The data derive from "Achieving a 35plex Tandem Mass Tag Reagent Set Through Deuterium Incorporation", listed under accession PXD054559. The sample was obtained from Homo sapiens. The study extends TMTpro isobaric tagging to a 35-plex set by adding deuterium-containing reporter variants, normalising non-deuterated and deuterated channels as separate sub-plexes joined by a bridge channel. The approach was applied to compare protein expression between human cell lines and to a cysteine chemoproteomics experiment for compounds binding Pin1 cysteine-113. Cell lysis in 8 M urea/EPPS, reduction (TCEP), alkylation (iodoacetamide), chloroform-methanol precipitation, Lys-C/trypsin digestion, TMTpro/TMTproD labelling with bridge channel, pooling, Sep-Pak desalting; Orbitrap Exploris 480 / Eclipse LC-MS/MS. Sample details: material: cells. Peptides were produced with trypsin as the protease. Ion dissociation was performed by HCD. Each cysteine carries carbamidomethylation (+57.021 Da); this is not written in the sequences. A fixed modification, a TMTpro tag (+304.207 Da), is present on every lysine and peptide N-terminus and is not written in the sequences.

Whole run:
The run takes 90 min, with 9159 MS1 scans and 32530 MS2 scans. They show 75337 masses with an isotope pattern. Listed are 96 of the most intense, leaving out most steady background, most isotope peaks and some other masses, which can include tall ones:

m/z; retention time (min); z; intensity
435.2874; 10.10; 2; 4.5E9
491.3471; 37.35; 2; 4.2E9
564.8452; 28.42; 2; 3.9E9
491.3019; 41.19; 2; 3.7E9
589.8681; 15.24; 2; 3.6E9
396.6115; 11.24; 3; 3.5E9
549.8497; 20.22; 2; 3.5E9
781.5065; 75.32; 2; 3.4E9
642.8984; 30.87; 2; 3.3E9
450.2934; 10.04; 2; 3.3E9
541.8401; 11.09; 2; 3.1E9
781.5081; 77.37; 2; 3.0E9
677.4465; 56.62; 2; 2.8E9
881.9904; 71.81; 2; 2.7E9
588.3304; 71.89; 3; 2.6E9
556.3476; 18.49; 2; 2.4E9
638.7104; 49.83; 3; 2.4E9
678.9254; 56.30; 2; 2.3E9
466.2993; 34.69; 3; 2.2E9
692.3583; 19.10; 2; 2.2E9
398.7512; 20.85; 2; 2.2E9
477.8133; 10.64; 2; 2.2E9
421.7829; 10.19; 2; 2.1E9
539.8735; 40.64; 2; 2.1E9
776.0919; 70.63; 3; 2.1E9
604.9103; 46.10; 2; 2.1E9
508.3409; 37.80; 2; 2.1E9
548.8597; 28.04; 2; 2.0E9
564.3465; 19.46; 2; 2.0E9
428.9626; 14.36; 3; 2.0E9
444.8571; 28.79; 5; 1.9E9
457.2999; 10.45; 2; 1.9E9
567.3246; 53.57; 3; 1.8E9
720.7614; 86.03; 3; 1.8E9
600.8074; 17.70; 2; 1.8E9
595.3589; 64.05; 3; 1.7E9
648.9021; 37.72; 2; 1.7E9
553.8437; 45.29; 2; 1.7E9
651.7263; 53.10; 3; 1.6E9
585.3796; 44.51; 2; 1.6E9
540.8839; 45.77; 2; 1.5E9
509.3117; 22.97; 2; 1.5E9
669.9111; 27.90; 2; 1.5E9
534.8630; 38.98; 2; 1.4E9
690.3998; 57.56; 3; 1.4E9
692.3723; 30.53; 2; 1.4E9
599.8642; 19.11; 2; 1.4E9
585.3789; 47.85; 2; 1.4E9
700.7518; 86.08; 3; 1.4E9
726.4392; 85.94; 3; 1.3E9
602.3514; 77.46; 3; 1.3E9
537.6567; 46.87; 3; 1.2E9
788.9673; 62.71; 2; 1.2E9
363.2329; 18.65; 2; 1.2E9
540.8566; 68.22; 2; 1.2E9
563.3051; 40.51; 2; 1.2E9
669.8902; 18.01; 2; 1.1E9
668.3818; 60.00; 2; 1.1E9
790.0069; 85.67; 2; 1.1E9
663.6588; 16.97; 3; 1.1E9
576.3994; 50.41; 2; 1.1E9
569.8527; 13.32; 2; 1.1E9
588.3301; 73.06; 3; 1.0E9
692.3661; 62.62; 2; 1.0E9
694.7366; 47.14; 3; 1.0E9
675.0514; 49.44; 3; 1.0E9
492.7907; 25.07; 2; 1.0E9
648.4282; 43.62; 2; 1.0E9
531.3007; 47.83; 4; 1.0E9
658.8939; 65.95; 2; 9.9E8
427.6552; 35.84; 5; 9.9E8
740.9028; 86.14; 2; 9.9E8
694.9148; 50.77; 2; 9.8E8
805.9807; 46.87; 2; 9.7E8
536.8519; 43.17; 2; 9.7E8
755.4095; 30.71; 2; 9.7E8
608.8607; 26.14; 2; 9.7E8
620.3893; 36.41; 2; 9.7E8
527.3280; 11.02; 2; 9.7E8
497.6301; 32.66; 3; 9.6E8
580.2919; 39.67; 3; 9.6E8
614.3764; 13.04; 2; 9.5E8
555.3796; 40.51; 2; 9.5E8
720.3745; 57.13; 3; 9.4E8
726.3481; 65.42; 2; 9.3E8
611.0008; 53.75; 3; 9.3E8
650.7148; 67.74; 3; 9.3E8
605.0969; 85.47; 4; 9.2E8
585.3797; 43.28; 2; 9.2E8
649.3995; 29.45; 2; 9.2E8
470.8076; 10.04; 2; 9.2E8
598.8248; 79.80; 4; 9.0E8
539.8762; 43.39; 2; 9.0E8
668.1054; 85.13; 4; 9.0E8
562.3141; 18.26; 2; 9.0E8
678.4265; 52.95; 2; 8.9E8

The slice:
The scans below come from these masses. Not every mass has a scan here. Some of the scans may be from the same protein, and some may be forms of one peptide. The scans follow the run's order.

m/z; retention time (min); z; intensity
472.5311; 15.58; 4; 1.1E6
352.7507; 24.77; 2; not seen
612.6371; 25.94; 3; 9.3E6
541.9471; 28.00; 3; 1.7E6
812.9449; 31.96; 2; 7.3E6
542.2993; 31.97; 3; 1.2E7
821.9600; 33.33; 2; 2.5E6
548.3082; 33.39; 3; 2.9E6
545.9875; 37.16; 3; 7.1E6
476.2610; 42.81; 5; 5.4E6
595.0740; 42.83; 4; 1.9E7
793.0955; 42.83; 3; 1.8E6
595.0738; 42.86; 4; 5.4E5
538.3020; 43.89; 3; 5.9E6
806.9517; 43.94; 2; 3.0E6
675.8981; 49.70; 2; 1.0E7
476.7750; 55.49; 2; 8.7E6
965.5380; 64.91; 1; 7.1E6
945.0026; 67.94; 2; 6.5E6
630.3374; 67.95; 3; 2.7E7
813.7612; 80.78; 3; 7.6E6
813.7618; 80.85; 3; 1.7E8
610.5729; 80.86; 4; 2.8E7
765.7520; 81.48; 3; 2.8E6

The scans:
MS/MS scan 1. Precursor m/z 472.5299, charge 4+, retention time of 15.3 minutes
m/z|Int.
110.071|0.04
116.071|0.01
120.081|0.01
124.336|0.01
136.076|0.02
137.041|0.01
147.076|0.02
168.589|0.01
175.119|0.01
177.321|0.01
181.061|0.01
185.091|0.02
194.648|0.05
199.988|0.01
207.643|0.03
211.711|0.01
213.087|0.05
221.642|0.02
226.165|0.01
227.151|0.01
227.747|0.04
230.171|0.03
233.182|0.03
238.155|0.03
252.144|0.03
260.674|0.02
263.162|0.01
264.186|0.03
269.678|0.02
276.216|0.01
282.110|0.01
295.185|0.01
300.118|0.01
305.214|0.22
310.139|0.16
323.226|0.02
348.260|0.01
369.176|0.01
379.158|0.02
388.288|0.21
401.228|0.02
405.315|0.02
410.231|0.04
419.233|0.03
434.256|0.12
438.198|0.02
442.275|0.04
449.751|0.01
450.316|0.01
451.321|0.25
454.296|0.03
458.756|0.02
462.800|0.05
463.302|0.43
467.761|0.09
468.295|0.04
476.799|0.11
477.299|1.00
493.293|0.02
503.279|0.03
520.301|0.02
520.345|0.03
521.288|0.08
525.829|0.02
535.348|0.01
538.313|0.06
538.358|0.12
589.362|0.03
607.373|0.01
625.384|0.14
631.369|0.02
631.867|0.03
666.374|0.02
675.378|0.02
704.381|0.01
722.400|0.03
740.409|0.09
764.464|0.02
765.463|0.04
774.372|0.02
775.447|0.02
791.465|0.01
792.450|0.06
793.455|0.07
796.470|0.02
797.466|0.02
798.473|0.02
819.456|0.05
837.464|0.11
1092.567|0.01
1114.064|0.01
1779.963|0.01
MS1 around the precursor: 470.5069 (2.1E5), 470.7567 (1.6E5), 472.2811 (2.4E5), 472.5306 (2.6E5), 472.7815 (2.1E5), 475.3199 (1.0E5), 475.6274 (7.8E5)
Top candidate: ESKPPDSSK (confidence 99%)
Source protein: Serotransferrin (TF, Q29443, Bos taurus), a common contaminant
Fragment annotation:
| m/z | ion |
|---|---|
| 451.32 | y1 |
| 226.17 | y1(2+) |
| 538.36 | y2 |
| 269.68 | y2(2+) |
| 625.38 | y3 |
| 740.41 | y4 |
| 837.46 | y5 |
| 419.23 | y5(2+) |
| 467.76 | y6(2+) |
| 434.26 | b1 |
| 521.29 | b2 |
| 477.30 | b3(2+) |
| 525.83 | b4(2+) |
| 631.87 | b6(2+) |
| 675.38 | b7(2+) |
| 520.35 | y2-18 |
| 260.67 | y2-18(2+) |
| 607.37 | y3-18 |
| 722.40 | y4-18 |
| 819.46 | y5-18 |
| 410.23 | y5-18(2+) |
| 458.76 | y6-18(2+) |
| 503.28 | b2-18 |
| 468.30 | b3-18(2+) |
| 666.37 | b7-18(2+) |
| 493.29 | a2 |
| 185.09 | internal-PD-28 |
| 213.09 | internal-PD |
| 282.11 | internal-PDS-18 |
| 300.12 | internal-PDS |
| 310.14 | internal-PPD |
| 305.21 | intact tag |

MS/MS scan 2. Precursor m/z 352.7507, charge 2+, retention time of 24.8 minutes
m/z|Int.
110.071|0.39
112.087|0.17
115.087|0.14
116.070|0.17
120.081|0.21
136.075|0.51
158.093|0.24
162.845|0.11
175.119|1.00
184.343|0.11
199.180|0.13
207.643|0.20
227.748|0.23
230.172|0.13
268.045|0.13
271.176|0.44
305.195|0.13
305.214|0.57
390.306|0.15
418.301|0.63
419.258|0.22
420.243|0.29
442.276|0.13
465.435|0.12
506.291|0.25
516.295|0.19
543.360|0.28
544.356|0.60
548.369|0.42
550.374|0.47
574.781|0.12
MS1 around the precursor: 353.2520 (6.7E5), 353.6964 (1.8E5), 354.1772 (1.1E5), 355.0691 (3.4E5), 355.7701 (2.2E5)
Top candidate: no peptide assigned

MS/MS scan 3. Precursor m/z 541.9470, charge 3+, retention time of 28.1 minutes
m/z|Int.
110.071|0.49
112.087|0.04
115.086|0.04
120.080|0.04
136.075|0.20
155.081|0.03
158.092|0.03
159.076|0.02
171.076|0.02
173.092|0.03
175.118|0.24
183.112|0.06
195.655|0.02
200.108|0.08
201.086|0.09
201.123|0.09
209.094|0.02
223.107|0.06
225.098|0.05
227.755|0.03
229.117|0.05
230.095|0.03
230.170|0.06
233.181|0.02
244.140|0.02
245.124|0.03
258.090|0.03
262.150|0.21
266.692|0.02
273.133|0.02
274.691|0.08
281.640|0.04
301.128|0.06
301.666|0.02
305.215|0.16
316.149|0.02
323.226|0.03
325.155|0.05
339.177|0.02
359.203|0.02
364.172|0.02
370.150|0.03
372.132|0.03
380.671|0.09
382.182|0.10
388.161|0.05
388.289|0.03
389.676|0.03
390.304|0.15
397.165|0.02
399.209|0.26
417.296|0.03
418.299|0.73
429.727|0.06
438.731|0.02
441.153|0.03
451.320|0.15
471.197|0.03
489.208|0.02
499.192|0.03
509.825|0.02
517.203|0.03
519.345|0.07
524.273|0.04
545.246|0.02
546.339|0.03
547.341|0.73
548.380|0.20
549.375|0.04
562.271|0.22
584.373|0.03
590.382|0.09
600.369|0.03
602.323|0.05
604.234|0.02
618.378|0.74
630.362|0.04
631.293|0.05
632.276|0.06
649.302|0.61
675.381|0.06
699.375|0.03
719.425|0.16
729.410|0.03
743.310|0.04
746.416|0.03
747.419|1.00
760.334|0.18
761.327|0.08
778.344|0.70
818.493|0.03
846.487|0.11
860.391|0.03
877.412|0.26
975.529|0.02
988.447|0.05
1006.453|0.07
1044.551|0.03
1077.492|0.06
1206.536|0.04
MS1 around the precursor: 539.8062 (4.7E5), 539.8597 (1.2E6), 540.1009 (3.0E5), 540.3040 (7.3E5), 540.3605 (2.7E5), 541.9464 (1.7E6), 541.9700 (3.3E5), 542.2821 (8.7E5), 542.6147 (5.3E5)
Top candidate: LEAEVESYHSR (confidence 99%)
Source protein: Ankyrin repeat domain-containing protein 26 (ANKRD26, Q9UPS8)
Fragment annotation:
| m/z | ion |
|---|---|
| 175.12 | y1 |
| 262.15 | y2 |
| 399.21 | y3 |
| 200.11 | y3(2+) |
| 562.27 | y4 |
| 281.64 | y4(2+) |
| 649.30 | y5 |
| 325.16 | y5(2+) |
| 778.34 | y6 |
| 389.68 | y6(2+) |
| 877.41 | y7 |
| 1006.45 | y8 |
| 1077.49 | y9 |
| 1206.54 | y10 |
| 418.30 | b1 |
| 547.34 | b2 |
| 618.38 | b3 |
| 747.42 | b4 |
| 846.49 | b5 |
| 975.53 | b6 |
| 158.09 | y1-17 |
| 244.14 | y2-18 |
| 245.12 | y2-17 |
| 382.18 | y3-17 |
| 545.25 | y4-17 |
| 631.29 | y5-18 |
| 632.28 | y5-17 |
| 316.15 | y5-18(2+) |
| 760.33 | y6-18 |
| 380.67 | y6-18(2+) |
| 860.39 | y7-17 |
| 988.45 | y8-18 |
| 600.37 | b3-18 |
| 729.41 | b4-18 |
| 1044.55 | b7-18 |
| 390.30 | a1 |
| 519.35 | a2 |
| 590.38 | a3 |
| 719.43 | a4 |
| 818.49 | a5 |
| 173.09 | internal-EA-28 |
| 201.09 | internal-EA |
| 201.12 | internal-EV-28 |
| 225.10 | internal-HS |
| 229.12 | internal-EV |
| 273.13 | internal-YH-28 |
| 301.13 | internal-YH |
| 370.15 | internal-SYH-18 |
| 388.16 | internal-SYH |
| 517.20 | internal-ESYH |
| 110.07 | imm. H |
| 112.09 | imm. R-17 |
| 136.08 | imm. Y |
| 305.22 | intact tag |

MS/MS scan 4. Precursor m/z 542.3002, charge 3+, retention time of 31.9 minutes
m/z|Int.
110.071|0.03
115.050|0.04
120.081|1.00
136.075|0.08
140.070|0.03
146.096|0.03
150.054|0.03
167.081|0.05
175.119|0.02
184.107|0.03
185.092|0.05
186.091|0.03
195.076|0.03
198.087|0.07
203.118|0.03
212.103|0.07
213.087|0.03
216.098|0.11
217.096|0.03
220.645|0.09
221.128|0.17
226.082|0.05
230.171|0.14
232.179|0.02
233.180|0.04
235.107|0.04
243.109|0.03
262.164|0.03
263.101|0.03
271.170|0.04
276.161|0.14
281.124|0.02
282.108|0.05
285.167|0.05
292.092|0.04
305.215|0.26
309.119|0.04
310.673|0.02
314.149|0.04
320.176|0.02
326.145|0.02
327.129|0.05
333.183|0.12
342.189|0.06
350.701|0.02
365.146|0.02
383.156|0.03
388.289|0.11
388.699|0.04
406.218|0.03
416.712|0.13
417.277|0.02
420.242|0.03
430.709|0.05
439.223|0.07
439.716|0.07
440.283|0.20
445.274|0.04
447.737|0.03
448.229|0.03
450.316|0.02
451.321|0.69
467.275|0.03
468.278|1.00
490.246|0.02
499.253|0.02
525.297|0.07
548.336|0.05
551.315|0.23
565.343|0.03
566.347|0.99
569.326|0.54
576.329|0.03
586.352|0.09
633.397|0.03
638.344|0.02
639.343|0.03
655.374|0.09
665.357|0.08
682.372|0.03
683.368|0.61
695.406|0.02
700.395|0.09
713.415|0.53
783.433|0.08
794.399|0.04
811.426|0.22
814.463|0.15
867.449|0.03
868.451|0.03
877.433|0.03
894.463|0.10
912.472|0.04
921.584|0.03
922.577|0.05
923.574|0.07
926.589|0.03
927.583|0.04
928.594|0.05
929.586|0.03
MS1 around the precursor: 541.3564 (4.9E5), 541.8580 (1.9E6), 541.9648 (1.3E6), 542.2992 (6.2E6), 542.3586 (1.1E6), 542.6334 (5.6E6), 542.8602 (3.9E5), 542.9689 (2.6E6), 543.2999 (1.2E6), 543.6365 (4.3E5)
Top candidate: YTNQTFDK (confidence 99%)
Source protein: DNA-directed RNA polymerase III subunit RPC2 (POLR3B, Q9NW08)
Fragment annotation:
| m/z | ion |
|---|---|
| 451.32 | y1 |
| 566.35 | y2 |
| 713.42 | y3 |
| 814.46 | y4 |
| 468.28 | b1 |
| 569.33 | b2 |
| 683.37 | b3 |
| 811.43 | b4 |
| 912.47 | b5 |
| 548.34 | y2-18 |
| 695.41 | y3-18 |
| 551.32 | b2-18 |
| 665.36 | b3-18 |
| 794.40 | b4-17 |
| 894.46 | b5-18 |
| 440.28 | a1 |
| 655.37 | a3 |
| 783.43 | a4 |
| 198.09 | internal-TN-18 |
| 216.10 | internal-TN |
| 235.11 | internal-FD-28 |
| 243.11 | internal-NQ |
| 263.10 | internal-FD |
| 120.08 | imm. F |
| 136.08 | imm. Y |
| 305.22 | intact tag |

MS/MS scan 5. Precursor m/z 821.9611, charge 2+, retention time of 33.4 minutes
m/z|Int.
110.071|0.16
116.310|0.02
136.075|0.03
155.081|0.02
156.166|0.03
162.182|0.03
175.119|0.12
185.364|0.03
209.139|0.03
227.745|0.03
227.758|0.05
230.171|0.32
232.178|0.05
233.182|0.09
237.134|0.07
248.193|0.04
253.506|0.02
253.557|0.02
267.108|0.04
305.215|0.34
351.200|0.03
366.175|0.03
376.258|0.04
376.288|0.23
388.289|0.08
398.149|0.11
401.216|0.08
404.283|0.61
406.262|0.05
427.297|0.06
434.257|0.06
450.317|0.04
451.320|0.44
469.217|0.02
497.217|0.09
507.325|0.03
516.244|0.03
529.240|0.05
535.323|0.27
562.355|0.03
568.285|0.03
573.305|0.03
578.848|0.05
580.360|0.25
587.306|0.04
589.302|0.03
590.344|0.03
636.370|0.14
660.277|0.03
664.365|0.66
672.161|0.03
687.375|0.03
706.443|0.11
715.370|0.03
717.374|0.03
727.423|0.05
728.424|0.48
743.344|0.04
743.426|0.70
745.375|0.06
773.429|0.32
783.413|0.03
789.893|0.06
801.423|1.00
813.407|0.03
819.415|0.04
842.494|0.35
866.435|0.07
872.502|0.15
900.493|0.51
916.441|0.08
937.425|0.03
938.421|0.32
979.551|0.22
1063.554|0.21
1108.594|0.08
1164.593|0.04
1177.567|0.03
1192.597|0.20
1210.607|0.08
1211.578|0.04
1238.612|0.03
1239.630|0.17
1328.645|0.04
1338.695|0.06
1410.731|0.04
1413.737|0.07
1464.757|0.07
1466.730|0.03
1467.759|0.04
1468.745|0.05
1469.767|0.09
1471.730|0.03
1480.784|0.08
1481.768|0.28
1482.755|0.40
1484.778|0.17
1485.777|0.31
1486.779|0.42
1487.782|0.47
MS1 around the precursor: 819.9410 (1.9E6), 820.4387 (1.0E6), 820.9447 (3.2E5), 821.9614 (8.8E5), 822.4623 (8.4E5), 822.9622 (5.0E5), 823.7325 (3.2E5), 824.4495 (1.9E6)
Top candidate: VMEHVYEK (confidence 99%)
Source protein: WD repeat-containing protein 48 (WDR48, Q8TAF3)
Fragment annotation:
| m/z | ion |
|---|---|
| 451.32 | y1 |
| 580.36 | y2 |
| 743.43 | y3 |
| 842.49 | y4 |
| 979.55 | y5 |
| 1108.59 | y6 |
| 1239.63 | y7 |
| 404.28 | b1 |
| 535.32 | b2 |
| 664.37 | b3 |
| 801.42 | b4 |
| 401.22 | b4(2+) |
| 900.49 | b5 |
| 1063.55 | b6 |
| 1192.60 | b7 |
| 562.36 | y2-18 |
| 783.41 | b4-18 |
| 376.29 | a1 |
| 507.33 | a2 |
| 636.37 | a3 |
| 773.43 | a4 |
| 872.50 | a5 |
| 209.14 | internal-HV-28 |
| 237.13 | internal-HV |
| 267.11 | internal-EH |
| 366.18 | internal-EHV |
| 398.15 | internal-MEH |
| 497.22 | internal-MEHV |
| 529.24 | internal-EHVY |
| 110.07 | imm. H |
| 136.08 | imm. Y |
| 305.22 | intact tag |

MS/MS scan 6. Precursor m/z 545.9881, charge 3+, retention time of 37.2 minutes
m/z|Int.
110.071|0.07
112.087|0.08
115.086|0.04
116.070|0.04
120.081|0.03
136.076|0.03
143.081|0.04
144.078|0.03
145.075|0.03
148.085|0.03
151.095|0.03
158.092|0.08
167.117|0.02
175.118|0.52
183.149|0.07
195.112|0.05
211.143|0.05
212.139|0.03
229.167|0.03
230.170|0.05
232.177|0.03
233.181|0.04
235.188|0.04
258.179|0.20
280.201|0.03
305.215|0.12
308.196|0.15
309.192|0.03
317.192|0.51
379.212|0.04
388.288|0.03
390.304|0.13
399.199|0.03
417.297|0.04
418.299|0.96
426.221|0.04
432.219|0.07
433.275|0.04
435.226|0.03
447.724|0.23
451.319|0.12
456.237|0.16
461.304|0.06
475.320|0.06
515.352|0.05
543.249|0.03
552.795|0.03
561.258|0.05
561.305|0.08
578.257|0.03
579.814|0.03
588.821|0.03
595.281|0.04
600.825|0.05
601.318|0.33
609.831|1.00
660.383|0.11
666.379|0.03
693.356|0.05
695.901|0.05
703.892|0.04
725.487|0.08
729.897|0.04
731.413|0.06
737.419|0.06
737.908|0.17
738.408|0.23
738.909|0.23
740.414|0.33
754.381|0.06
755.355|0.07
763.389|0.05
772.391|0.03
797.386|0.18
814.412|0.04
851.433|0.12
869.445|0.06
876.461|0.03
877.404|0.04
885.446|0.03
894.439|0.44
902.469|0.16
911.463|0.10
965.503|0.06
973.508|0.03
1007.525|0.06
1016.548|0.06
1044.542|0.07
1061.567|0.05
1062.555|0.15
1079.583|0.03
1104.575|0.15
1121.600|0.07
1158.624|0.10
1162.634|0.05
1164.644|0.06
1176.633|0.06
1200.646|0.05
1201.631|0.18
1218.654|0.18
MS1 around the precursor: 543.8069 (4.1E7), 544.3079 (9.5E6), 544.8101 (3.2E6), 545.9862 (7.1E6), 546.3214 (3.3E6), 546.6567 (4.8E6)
Top candidate: LPPLPPREDAAR (confidence 99%)
Source protein: Protein CREG1 (CREG1, O75629)
Fragment annotation:
| m/z | ion |
|---|---|
| 175.12 | y1 |
| 317.19 | y3 |
| 432.22 | y4 |
| 561.26 | y5 |
| 814.41 | y7 |
| 911.46 | y8 |
| 456.24 | y8(2+) |
| 1121.60 | y10 |
| 561.31 | y10(2+) |
| 1218.65 | y11 |
| 609.83 | y11(2+) |
| 418.30 | b1 |
| 515.35 | b2 |
| 725.49 | b4 |
| 660.38 | b9(2+) |
| 695.90 | b10(2+) |
| 731.41 | b11(2+) |
| 158.09 | y1-17 |
| 543.25 | y5-18 |
| 797.39 | y7-17 |
| 399.20 | y7-17(2+) |
| 894.44 | y8-17 |
| 447.72 | y8-17(2+) |
| 1007.53 | y9-17 |
| 1104.58 | y10-17 |
| 552.80 | y10-17(2+) |
| 1200.65 | y11-18 |
| 1201.63 | y11-17 |
| 600.83 | y11-18(2+) |
| 601.32 | y11-17(2+) |
| 390.30 | a1 |
| 115.09 | internal-AA-28 |
| 143.08 | internal-AA |
| 167.12 | internal-PP-28 |
| 183.15 | internal-PL-28 |
| 195.11 | internal-PP |
| 211.14 | internal-PL |
| 308.20 | internal-PPL |
| 595.28 | internal-PPRED |
| 112.09 | imm. R-17 |
| 305.22 | intact tag |

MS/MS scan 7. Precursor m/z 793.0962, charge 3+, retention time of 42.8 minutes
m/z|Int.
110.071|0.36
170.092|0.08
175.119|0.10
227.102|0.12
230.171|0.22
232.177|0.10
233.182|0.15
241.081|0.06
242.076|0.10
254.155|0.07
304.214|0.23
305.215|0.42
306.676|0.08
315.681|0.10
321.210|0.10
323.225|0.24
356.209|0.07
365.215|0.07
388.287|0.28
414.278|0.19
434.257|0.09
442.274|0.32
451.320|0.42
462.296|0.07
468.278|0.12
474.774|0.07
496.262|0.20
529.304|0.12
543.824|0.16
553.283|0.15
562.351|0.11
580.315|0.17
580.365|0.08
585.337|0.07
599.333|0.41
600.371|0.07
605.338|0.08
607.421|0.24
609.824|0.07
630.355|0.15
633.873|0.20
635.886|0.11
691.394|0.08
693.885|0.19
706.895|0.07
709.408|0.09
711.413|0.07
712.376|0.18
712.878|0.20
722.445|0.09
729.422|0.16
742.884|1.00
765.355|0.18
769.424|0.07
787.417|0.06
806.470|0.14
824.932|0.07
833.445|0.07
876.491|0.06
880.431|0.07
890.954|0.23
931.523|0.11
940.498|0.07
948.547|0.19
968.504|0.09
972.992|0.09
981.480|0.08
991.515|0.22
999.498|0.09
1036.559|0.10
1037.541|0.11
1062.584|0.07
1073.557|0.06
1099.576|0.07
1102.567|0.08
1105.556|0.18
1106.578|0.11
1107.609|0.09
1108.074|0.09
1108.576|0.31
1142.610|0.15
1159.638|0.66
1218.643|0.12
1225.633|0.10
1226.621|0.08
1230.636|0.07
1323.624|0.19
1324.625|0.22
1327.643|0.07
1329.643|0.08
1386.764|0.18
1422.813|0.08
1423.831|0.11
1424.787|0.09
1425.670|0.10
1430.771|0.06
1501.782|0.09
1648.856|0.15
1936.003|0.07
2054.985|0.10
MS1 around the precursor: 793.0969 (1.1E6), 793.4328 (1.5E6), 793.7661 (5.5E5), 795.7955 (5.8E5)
Top candidate: HSTVFDNLPNPEDRK (confidence 99%)
Source protein: Serotransferrin (TF, Q29443, Bos taurus), a common contaminant
Fragment annotation:
| m/z | ion |
|---|---|
| 451.32 | y1 |
| 607.42 | y2 |
| 304.21 | y2(2+) |
| 722.45 | y3 |
| 948.55 | y5 |
| 474.77 | y5(2+) |
| 1062.58 | y6 |
| 1159.64 | y7 |
| 1386.76 | y9 |
| 693.89 | y9(2+) |
| 1501.78 | y10 |
| 1648.86 | y11 |
| 824.93 | y11(2+) |
| 1936.00 | y14 |
| 968.50 | y14(2+) |
| 442.27 | b1 |
| 529.30 | b2 |
| 630.36 | b3 |
| 315.68 | b3(2+) |
| 729.42 | b4 |
| 365.22 | b4(2+) |
| 876.49 | b5 |
| 991.52 | b6 |
| 496.26 | b6(2+) |
| 1105.56 | b7 |
| 553.28 | b7(2+) |
| 1218.64 | b8 |
| 609.82 | b8(2+) |
| 931.52 | y5-17 |
| 1142.61 | y7-17 |
| 742.88 | y10-17(2+) |
| 306.68 | b3-18(2+) |
| 711.41 | b4-18 |
| 356.21 | b4-18(2+) |
| 414.28 | a1 |
| 787.42 | parent-17(3+) |
| 227.10 | internal-PE |
| 110.07 | imm. H |
| 305.22 | intact tag |

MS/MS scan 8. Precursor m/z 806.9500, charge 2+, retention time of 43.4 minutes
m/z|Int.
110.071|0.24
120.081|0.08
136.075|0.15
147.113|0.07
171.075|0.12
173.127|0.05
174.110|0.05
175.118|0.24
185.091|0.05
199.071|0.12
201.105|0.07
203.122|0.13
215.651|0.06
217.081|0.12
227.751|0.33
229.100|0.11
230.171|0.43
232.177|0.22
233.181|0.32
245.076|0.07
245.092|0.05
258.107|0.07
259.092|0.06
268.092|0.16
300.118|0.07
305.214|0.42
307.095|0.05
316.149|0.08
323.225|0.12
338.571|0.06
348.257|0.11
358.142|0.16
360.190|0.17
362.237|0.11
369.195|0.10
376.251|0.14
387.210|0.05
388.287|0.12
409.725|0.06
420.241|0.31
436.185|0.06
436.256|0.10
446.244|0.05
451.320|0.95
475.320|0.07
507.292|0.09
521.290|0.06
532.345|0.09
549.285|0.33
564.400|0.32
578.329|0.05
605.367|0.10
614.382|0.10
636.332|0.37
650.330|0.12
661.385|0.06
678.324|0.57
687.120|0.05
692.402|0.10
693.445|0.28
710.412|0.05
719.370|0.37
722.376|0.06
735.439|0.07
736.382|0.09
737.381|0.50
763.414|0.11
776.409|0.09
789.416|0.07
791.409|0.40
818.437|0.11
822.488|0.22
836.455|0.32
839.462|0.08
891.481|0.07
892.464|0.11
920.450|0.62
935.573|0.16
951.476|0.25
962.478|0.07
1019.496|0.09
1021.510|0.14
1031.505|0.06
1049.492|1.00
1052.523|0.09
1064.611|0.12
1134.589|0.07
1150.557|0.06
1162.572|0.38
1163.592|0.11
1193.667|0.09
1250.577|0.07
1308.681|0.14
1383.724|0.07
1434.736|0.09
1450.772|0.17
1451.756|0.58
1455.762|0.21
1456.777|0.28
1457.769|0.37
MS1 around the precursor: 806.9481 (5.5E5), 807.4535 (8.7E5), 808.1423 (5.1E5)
Top candidate: DEELEEIK (confidence 99%)
Source protein: Calcineurin B homologous protein 1 (CHP1, Q99653)
Fragment annotation:
| m/z | ion |
|---|---|
| 451.32 | y1 |
| 564.40 | y2 |
| 693.45 | y3 |
| 822.49 | y4 |
| 935.57 | y5 |
| 1064.61 | y6 |
| 1193.67 | y7 |
| 420.24 | b1 |
| 549.29 | b2 |
| 678.32 | b3 |
| 791.41 | b4 |
| 920.45 | b5 |
| 1049.49 | b6 |
| 1162.57 | b7 |
| 521.29 | a2 |
| 650.33 | a3 |
| 763.41 | a4 |
| 1134.59 | a7 |
| 305.21 | intact tag |

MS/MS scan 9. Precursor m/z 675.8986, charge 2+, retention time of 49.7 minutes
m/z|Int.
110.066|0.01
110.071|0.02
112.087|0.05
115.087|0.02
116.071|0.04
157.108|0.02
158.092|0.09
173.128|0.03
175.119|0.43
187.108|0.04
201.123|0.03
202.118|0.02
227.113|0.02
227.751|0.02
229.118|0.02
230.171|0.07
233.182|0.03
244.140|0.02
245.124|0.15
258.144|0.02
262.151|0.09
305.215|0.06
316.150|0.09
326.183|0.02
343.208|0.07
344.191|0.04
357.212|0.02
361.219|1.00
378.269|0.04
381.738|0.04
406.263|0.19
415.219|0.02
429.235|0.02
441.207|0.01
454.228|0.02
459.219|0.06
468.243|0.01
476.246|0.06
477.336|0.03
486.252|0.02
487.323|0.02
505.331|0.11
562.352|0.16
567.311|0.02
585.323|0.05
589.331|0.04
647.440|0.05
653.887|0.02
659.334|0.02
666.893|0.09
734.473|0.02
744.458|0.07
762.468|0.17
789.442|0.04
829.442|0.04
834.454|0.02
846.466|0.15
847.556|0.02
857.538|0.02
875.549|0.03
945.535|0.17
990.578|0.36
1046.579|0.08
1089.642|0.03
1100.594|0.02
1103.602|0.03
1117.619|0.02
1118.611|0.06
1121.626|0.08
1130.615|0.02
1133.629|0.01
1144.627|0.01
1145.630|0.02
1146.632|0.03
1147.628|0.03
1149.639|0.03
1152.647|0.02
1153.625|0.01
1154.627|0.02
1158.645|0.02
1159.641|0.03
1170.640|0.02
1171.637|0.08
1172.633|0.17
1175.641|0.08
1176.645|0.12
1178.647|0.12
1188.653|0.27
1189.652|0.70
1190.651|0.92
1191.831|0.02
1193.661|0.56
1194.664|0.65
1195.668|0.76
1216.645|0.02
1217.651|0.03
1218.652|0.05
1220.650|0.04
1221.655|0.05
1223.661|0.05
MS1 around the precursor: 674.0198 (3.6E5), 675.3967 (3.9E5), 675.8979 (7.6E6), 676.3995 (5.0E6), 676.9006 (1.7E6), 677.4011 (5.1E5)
Top candidate: TVGLSLDVSR (confidence 99%)
Source protein: Serine/threonine-protein kinase SMG1 (SMG1, Q96Q15)
Fragment annotation:
| m/z | ion |
|---|---|
| 175.12 | y1 |
| 262.15 | y2 |
| 361.22 | y3 |
| 476.25 | y4 |
| 589.33 | y5 |
| 789.44 | y7 |
| 846.47 | y8 |
| 945.54 | y9 |
| 406.26 | b1 |
| 505.33 | b2 |
| 562.35 | b3 |
| 762.47 | b5 |
| 875.55 | b6 |
| 990.58 | b7 |
| 1089.64 | b8 |
| 157.11 | y1-18 |
| 158.09 | y1-17 |
| 244.14 | y2-18 |
| 245.12 | y2-17 |
| 343.21 | y3-18 |
| 344.19 | y3-17 |
| 459.22 | y4-17 |
| 659.33 | y6-17 |
| 829.44 | y8-17 |
| 415.22 | y8-17(2+) |
| 487.32 | b2-18 |
| 744.46 | b5-18 |
| 857.54 | b6-18 |
| 378.27 | a1 |
| 477.34 | a2 |
| 734.47 | a5 |
| 847.56 | a6 |
| 666.89 | parent-18(2+) |
| 258.14 | internal-GLS |
| 316.15 | internal-SLD |
| 357.21 | internal-VGLS |
| 429.24 | internal-LSLD |
| 112.09 | imm. R-17 |
| 305.22 | intact tag |

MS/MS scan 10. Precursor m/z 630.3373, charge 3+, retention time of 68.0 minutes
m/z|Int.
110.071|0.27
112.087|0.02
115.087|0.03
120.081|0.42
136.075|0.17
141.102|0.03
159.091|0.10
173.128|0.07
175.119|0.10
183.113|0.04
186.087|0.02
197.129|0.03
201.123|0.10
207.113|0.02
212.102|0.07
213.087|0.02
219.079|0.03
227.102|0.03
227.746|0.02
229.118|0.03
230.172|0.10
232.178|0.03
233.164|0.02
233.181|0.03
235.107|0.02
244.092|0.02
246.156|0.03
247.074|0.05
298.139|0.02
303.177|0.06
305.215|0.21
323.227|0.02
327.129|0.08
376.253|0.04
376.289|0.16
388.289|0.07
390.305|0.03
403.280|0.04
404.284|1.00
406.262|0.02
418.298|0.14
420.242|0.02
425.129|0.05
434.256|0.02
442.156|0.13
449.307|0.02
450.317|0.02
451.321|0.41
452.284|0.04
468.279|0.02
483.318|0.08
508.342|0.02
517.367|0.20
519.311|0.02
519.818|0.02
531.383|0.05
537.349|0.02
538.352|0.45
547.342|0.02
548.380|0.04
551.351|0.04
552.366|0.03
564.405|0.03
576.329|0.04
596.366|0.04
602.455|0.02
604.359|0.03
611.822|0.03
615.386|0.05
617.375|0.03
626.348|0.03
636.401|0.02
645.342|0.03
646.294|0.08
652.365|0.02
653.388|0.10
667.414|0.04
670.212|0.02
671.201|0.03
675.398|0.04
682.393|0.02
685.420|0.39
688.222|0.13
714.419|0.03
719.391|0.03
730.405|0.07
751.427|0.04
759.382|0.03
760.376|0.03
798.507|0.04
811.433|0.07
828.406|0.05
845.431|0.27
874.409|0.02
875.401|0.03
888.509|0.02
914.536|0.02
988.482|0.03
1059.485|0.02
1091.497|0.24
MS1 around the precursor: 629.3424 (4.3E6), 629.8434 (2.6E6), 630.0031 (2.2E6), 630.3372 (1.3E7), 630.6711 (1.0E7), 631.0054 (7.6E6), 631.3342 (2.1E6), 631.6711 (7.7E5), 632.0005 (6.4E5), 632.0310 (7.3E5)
Top candidate: VPNDDMDIFSK (confidence 99%)
Source protein: Uncharacterized protein FLJ45252 (Q6ZSR9)
Fragment annotation:
| m/z | ion |
|---|---|
| 451.32 | y1 |
| 538.35 | y2 |
| 685.42 | y3 |
| 798.51 | y4 |
| 404.28 | b1 |
| 615.39 | b3 |
| 730.41 | b4 |
| 845.43 | b5 |
| 1091.50 | b7 |
| 667.41 | y3-18 |
| 828.41 | b5-17 |
| 376.29 | a1 |
| 201.12 | internal-DI-28 |
| 207.11 | internal-FS-28 |
| 212.10 | internal-PN |
| 219.08 | internal-DM-28 |
| 229.12 | internal-DI |
| 235.11 | internal-FS |
| 247.07 | internal-DM |
| 327.13 | internal-PND |
| 442.16 | internal-PNDD |
| 688.22 | internal-PNDDMD |
| 120.08 | imm. F |
| 305.22 | intact tag |

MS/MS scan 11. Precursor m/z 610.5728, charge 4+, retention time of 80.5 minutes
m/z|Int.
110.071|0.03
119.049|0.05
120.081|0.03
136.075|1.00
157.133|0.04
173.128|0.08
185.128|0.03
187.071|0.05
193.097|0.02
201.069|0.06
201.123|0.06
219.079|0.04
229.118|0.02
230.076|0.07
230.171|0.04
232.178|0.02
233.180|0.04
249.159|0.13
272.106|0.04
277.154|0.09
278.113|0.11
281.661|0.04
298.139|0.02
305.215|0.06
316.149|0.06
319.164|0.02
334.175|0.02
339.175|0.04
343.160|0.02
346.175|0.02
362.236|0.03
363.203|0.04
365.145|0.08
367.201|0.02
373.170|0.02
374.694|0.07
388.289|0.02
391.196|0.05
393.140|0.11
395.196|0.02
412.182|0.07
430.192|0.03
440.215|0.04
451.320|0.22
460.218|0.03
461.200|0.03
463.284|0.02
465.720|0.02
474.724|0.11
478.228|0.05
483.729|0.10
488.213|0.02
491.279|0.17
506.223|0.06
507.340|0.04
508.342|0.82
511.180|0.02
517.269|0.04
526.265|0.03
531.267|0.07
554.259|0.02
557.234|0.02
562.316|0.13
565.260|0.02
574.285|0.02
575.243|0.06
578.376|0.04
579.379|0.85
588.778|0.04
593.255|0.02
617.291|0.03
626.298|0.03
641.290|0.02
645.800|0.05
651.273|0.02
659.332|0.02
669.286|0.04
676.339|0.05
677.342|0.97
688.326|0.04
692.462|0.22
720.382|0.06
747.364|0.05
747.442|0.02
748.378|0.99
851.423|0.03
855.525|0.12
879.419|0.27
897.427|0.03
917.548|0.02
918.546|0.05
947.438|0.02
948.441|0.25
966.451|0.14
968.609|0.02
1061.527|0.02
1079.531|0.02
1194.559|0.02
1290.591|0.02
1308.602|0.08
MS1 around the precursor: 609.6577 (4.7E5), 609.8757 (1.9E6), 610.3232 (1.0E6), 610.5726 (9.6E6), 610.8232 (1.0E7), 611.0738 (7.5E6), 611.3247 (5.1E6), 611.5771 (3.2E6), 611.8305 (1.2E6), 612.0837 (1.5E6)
Top candidate: GEADAMSLDGGYLYIAGK (confidence 99%)
Source protein: Serotransferrin (TF, Q29443, Bos taurus), a common contaminant
Fragment annotation:
| m/z | ion |
|---|---|
| 451.32 | y1 |
| 508.34 | y2 |
| 579.38 | y3 |
| 692.46 | y4 |
| 855.53 | y5 |
| 968.61 | y6 |
| 362.24 | b1 |
| 491.28 | b2 |
| 562.32 | b3 |
| 677.34 | b4 |
| 748.38 | b5 |
| 879.42 | b6 |
| 966.45 | b7 |
| 1079.53 | b8 |
| 1194.56 | b9 |
| 1308.60 | b11 |
| 659.33 | b4-18 |
| 948.44 | b7-18 |
| 1061.53 | b8-18 |
| 1290.59 | b11-18 |
| 463.28 | a2 |
| 720.38 | a5 |
| 851.42 | a6 |
| 157.13 | internal-IA-28 |
| 173.13 | internal-SL-28 |
| 185.13 | internal-IA |
| 187.07 | internal-AD |
| 201.07 | internal-MS-18 |
| 201.12 | internal-SL |
| 219.08 | internal-MS |
| 229.12 | internal-LD |
| 230.08 | internal-DGG |
| 249.16 | internal-YL-28 |
| 277.15 | internal-YL |
| 278.11 | internal-GGY |
| 298.14 | internal-SLD-18 |
| 316.15 | internal-SLD |
| 334.18 | internal-GYL |
| 343.16 | internal-LDGG |
| 373.17 | internal-SLDG |
| 391.20 | internal-GGYL |
| 393.14 | internal-DGGY |
| 440.22 | internal-YLY |
| 136.08 | imm. Y |
| 305.22 | intact tag |

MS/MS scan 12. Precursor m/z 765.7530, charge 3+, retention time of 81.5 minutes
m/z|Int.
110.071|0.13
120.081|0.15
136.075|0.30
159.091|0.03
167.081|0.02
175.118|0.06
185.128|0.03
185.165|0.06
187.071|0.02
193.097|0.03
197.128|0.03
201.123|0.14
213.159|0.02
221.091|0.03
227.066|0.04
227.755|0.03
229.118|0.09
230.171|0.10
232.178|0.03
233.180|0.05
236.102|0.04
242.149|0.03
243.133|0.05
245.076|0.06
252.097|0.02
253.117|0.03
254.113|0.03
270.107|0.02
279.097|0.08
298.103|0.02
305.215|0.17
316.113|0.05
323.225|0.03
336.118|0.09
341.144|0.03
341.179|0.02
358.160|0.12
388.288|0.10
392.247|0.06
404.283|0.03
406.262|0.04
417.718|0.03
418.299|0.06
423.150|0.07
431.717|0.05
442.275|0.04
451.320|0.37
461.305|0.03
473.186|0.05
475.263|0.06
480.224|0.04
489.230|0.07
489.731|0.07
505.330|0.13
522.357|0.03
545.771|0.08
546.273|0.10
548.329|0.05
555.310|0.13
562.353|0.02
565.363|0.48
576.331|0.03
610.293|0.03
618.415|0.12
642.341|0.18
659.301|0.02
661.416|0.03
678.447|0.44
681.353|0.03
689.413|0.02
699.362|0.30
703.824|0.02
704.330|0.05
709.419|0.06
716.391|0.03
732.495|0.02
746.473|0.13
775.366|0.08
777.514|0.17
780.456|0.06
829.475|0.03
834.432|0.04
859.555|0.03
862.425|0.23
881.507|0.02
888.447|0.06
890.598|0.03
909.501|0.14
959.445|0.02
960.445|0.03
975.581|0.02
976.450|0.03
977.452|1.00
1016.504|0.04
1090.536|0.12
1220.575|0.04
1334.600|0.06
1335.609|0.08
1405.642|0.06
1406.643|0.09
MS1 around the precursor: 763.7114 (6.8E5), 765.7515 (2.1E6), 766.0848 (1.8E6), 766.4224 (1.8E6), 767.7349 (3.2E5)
Top candidate: SYSGYDIEDALVLNK (confidence 99%)
Source protein: DNA-directed RNA polymerase III subunit RPC2 (POLR3B, Q9NW08)
Fragment annotation:
| m/z | ion |
|---|---|
| 451.32 | y1 |
| 565.36 | y2 |
| 678.45 | y3 |
| 777.51 | y4 |
| 890.60 | y5 |
| 392.25 | b1 |
| 555.31 | b2 |
| 642.34 | b3 |
| 699.36 | b4 |
| 862.43 | b5 |
| 977.45 | b6 |
| 1090.54 | b7 |
| 1334.60 | b9 |
| 1405.64 | b10 |
| 661.42 | y3-17 |
| 681.35 | b4-18 |
| 959.45 | b6-18 |
| 834.43 | a5 |
| 185.13 | internal-AL |
| 185.17 | internal-LV-28 |
| 187.07 | internal-DA |
| 193.10 | internal-GY-28 |
| 201.12 | internal-DI-28 |
| 213.16 | internal-LV |
| 221.09 | internal-GY |
| 227.07 | internal-ED-18 |
| 229.12 | internal-DI |
| 243.13 | internal-IE |
| 245.08 | internal-ED |
| 279.10 | internal-YD |
| 298.10 | internal-EDA-18 |
| 316.11 | internal-EDA |
| 336.12 | internal-GYD |
| 358.16 | internal-DIE |
| 423.15 | internal-SGYD |
| 473.19 | internal-DIED |
| 136.08 | imm. Y |
| 305.22 | intact tag |
| 960.45 | b6-18 isotope |
| 1335.61 | b9 isotope |
| 1406.64 | b10 isotope |

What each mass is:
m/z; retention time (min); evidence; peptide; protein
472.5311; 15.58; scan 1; ESKPPDSSK; TF of Bos taurus, a contaminant
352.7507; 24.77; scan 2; unlabelled; -
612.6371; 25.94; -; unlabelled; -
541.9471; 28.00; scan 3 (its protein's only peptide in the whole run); LEAEVESYHSR; ANKRD26 (rests on one peptide)
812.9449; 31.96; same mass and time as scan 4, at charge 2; YTNQTFDK; POLR3B
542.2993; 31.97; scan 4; YTNQTFDK; POLR3B
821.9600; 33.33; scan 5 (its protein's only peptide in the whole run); VMEHVYEK; WDR48 (rests on one peptide)
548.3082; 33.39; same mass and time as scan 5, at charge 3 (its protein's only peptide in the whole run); VMEHVYEK; WDR48 (rests on one peptide)
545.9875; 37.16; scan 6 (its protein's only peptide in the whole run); LPPLPPREDAAR; CREG1 (rests on one peptide)
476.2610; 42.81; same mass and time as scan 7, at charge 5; HSTVFDNLPNPEDRK; TF of Bos taurus, a contaminant
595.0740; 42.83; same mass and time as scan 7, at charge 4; HSTVFDNLPNPEDRK; TF of Bos taurus, a contaminant
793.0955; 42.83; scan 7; HSTVFDNLPNPEDRK; TF of Bos taurus, a contaminant
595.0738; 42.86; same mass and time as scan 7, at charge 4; HSTVFDNLPNPEDRK; TF of Bos taurus, a contaminant
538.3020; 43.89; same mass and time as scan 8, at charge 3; DEELEEIK; CHP1
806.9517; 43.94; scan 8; DEELEEIK; CHP1
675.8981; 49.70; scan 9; TVGLSLDVSR; SMG1
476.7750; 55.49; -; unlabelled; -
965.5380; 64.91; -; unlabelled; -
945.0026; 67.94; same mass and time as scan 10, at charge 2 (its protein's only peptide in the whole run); VPNDDMDIFSK; Uncharacterized protein FLJ45252 (Q6ZSR9) (rests on one peptide)
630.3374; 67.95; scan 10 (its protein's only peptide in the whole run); VPNDDMDIFSK; Uncharacterized protein FLJ45252 (Q6ZSR9) (rests on one peptide)
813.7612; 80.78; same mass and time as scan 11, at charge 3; GEADAMSLDGGYLYIAGK; TF of Bos taurus, a contaminant
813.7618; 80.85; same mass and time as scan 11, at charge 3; GEADAMSLDGGYLYIAGK; TF of Bos taurus, a contaminant
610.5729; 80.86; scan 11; GEADAMSLDGGYLYIAGK; TF of Bos taurus, a contaminant
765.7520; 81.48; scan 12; SYSGYDIEDALVLNK; POLR3B

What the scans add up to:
- Scans 1, 7 and 11: 3 peptides of Serotransferrin (TF, Q29443, Bos taurus), a common contaminant. These scans cover residues 230-244, 351-359 and 406-423 of its 704 residues.
- Scans 4 and 12: 2 peptides of DNA-directed RNA polymerase III subunit RPC2 (POLR3B, Q9NW08). These scans cover residues 745-759 and 782-789 of its 1133 residues.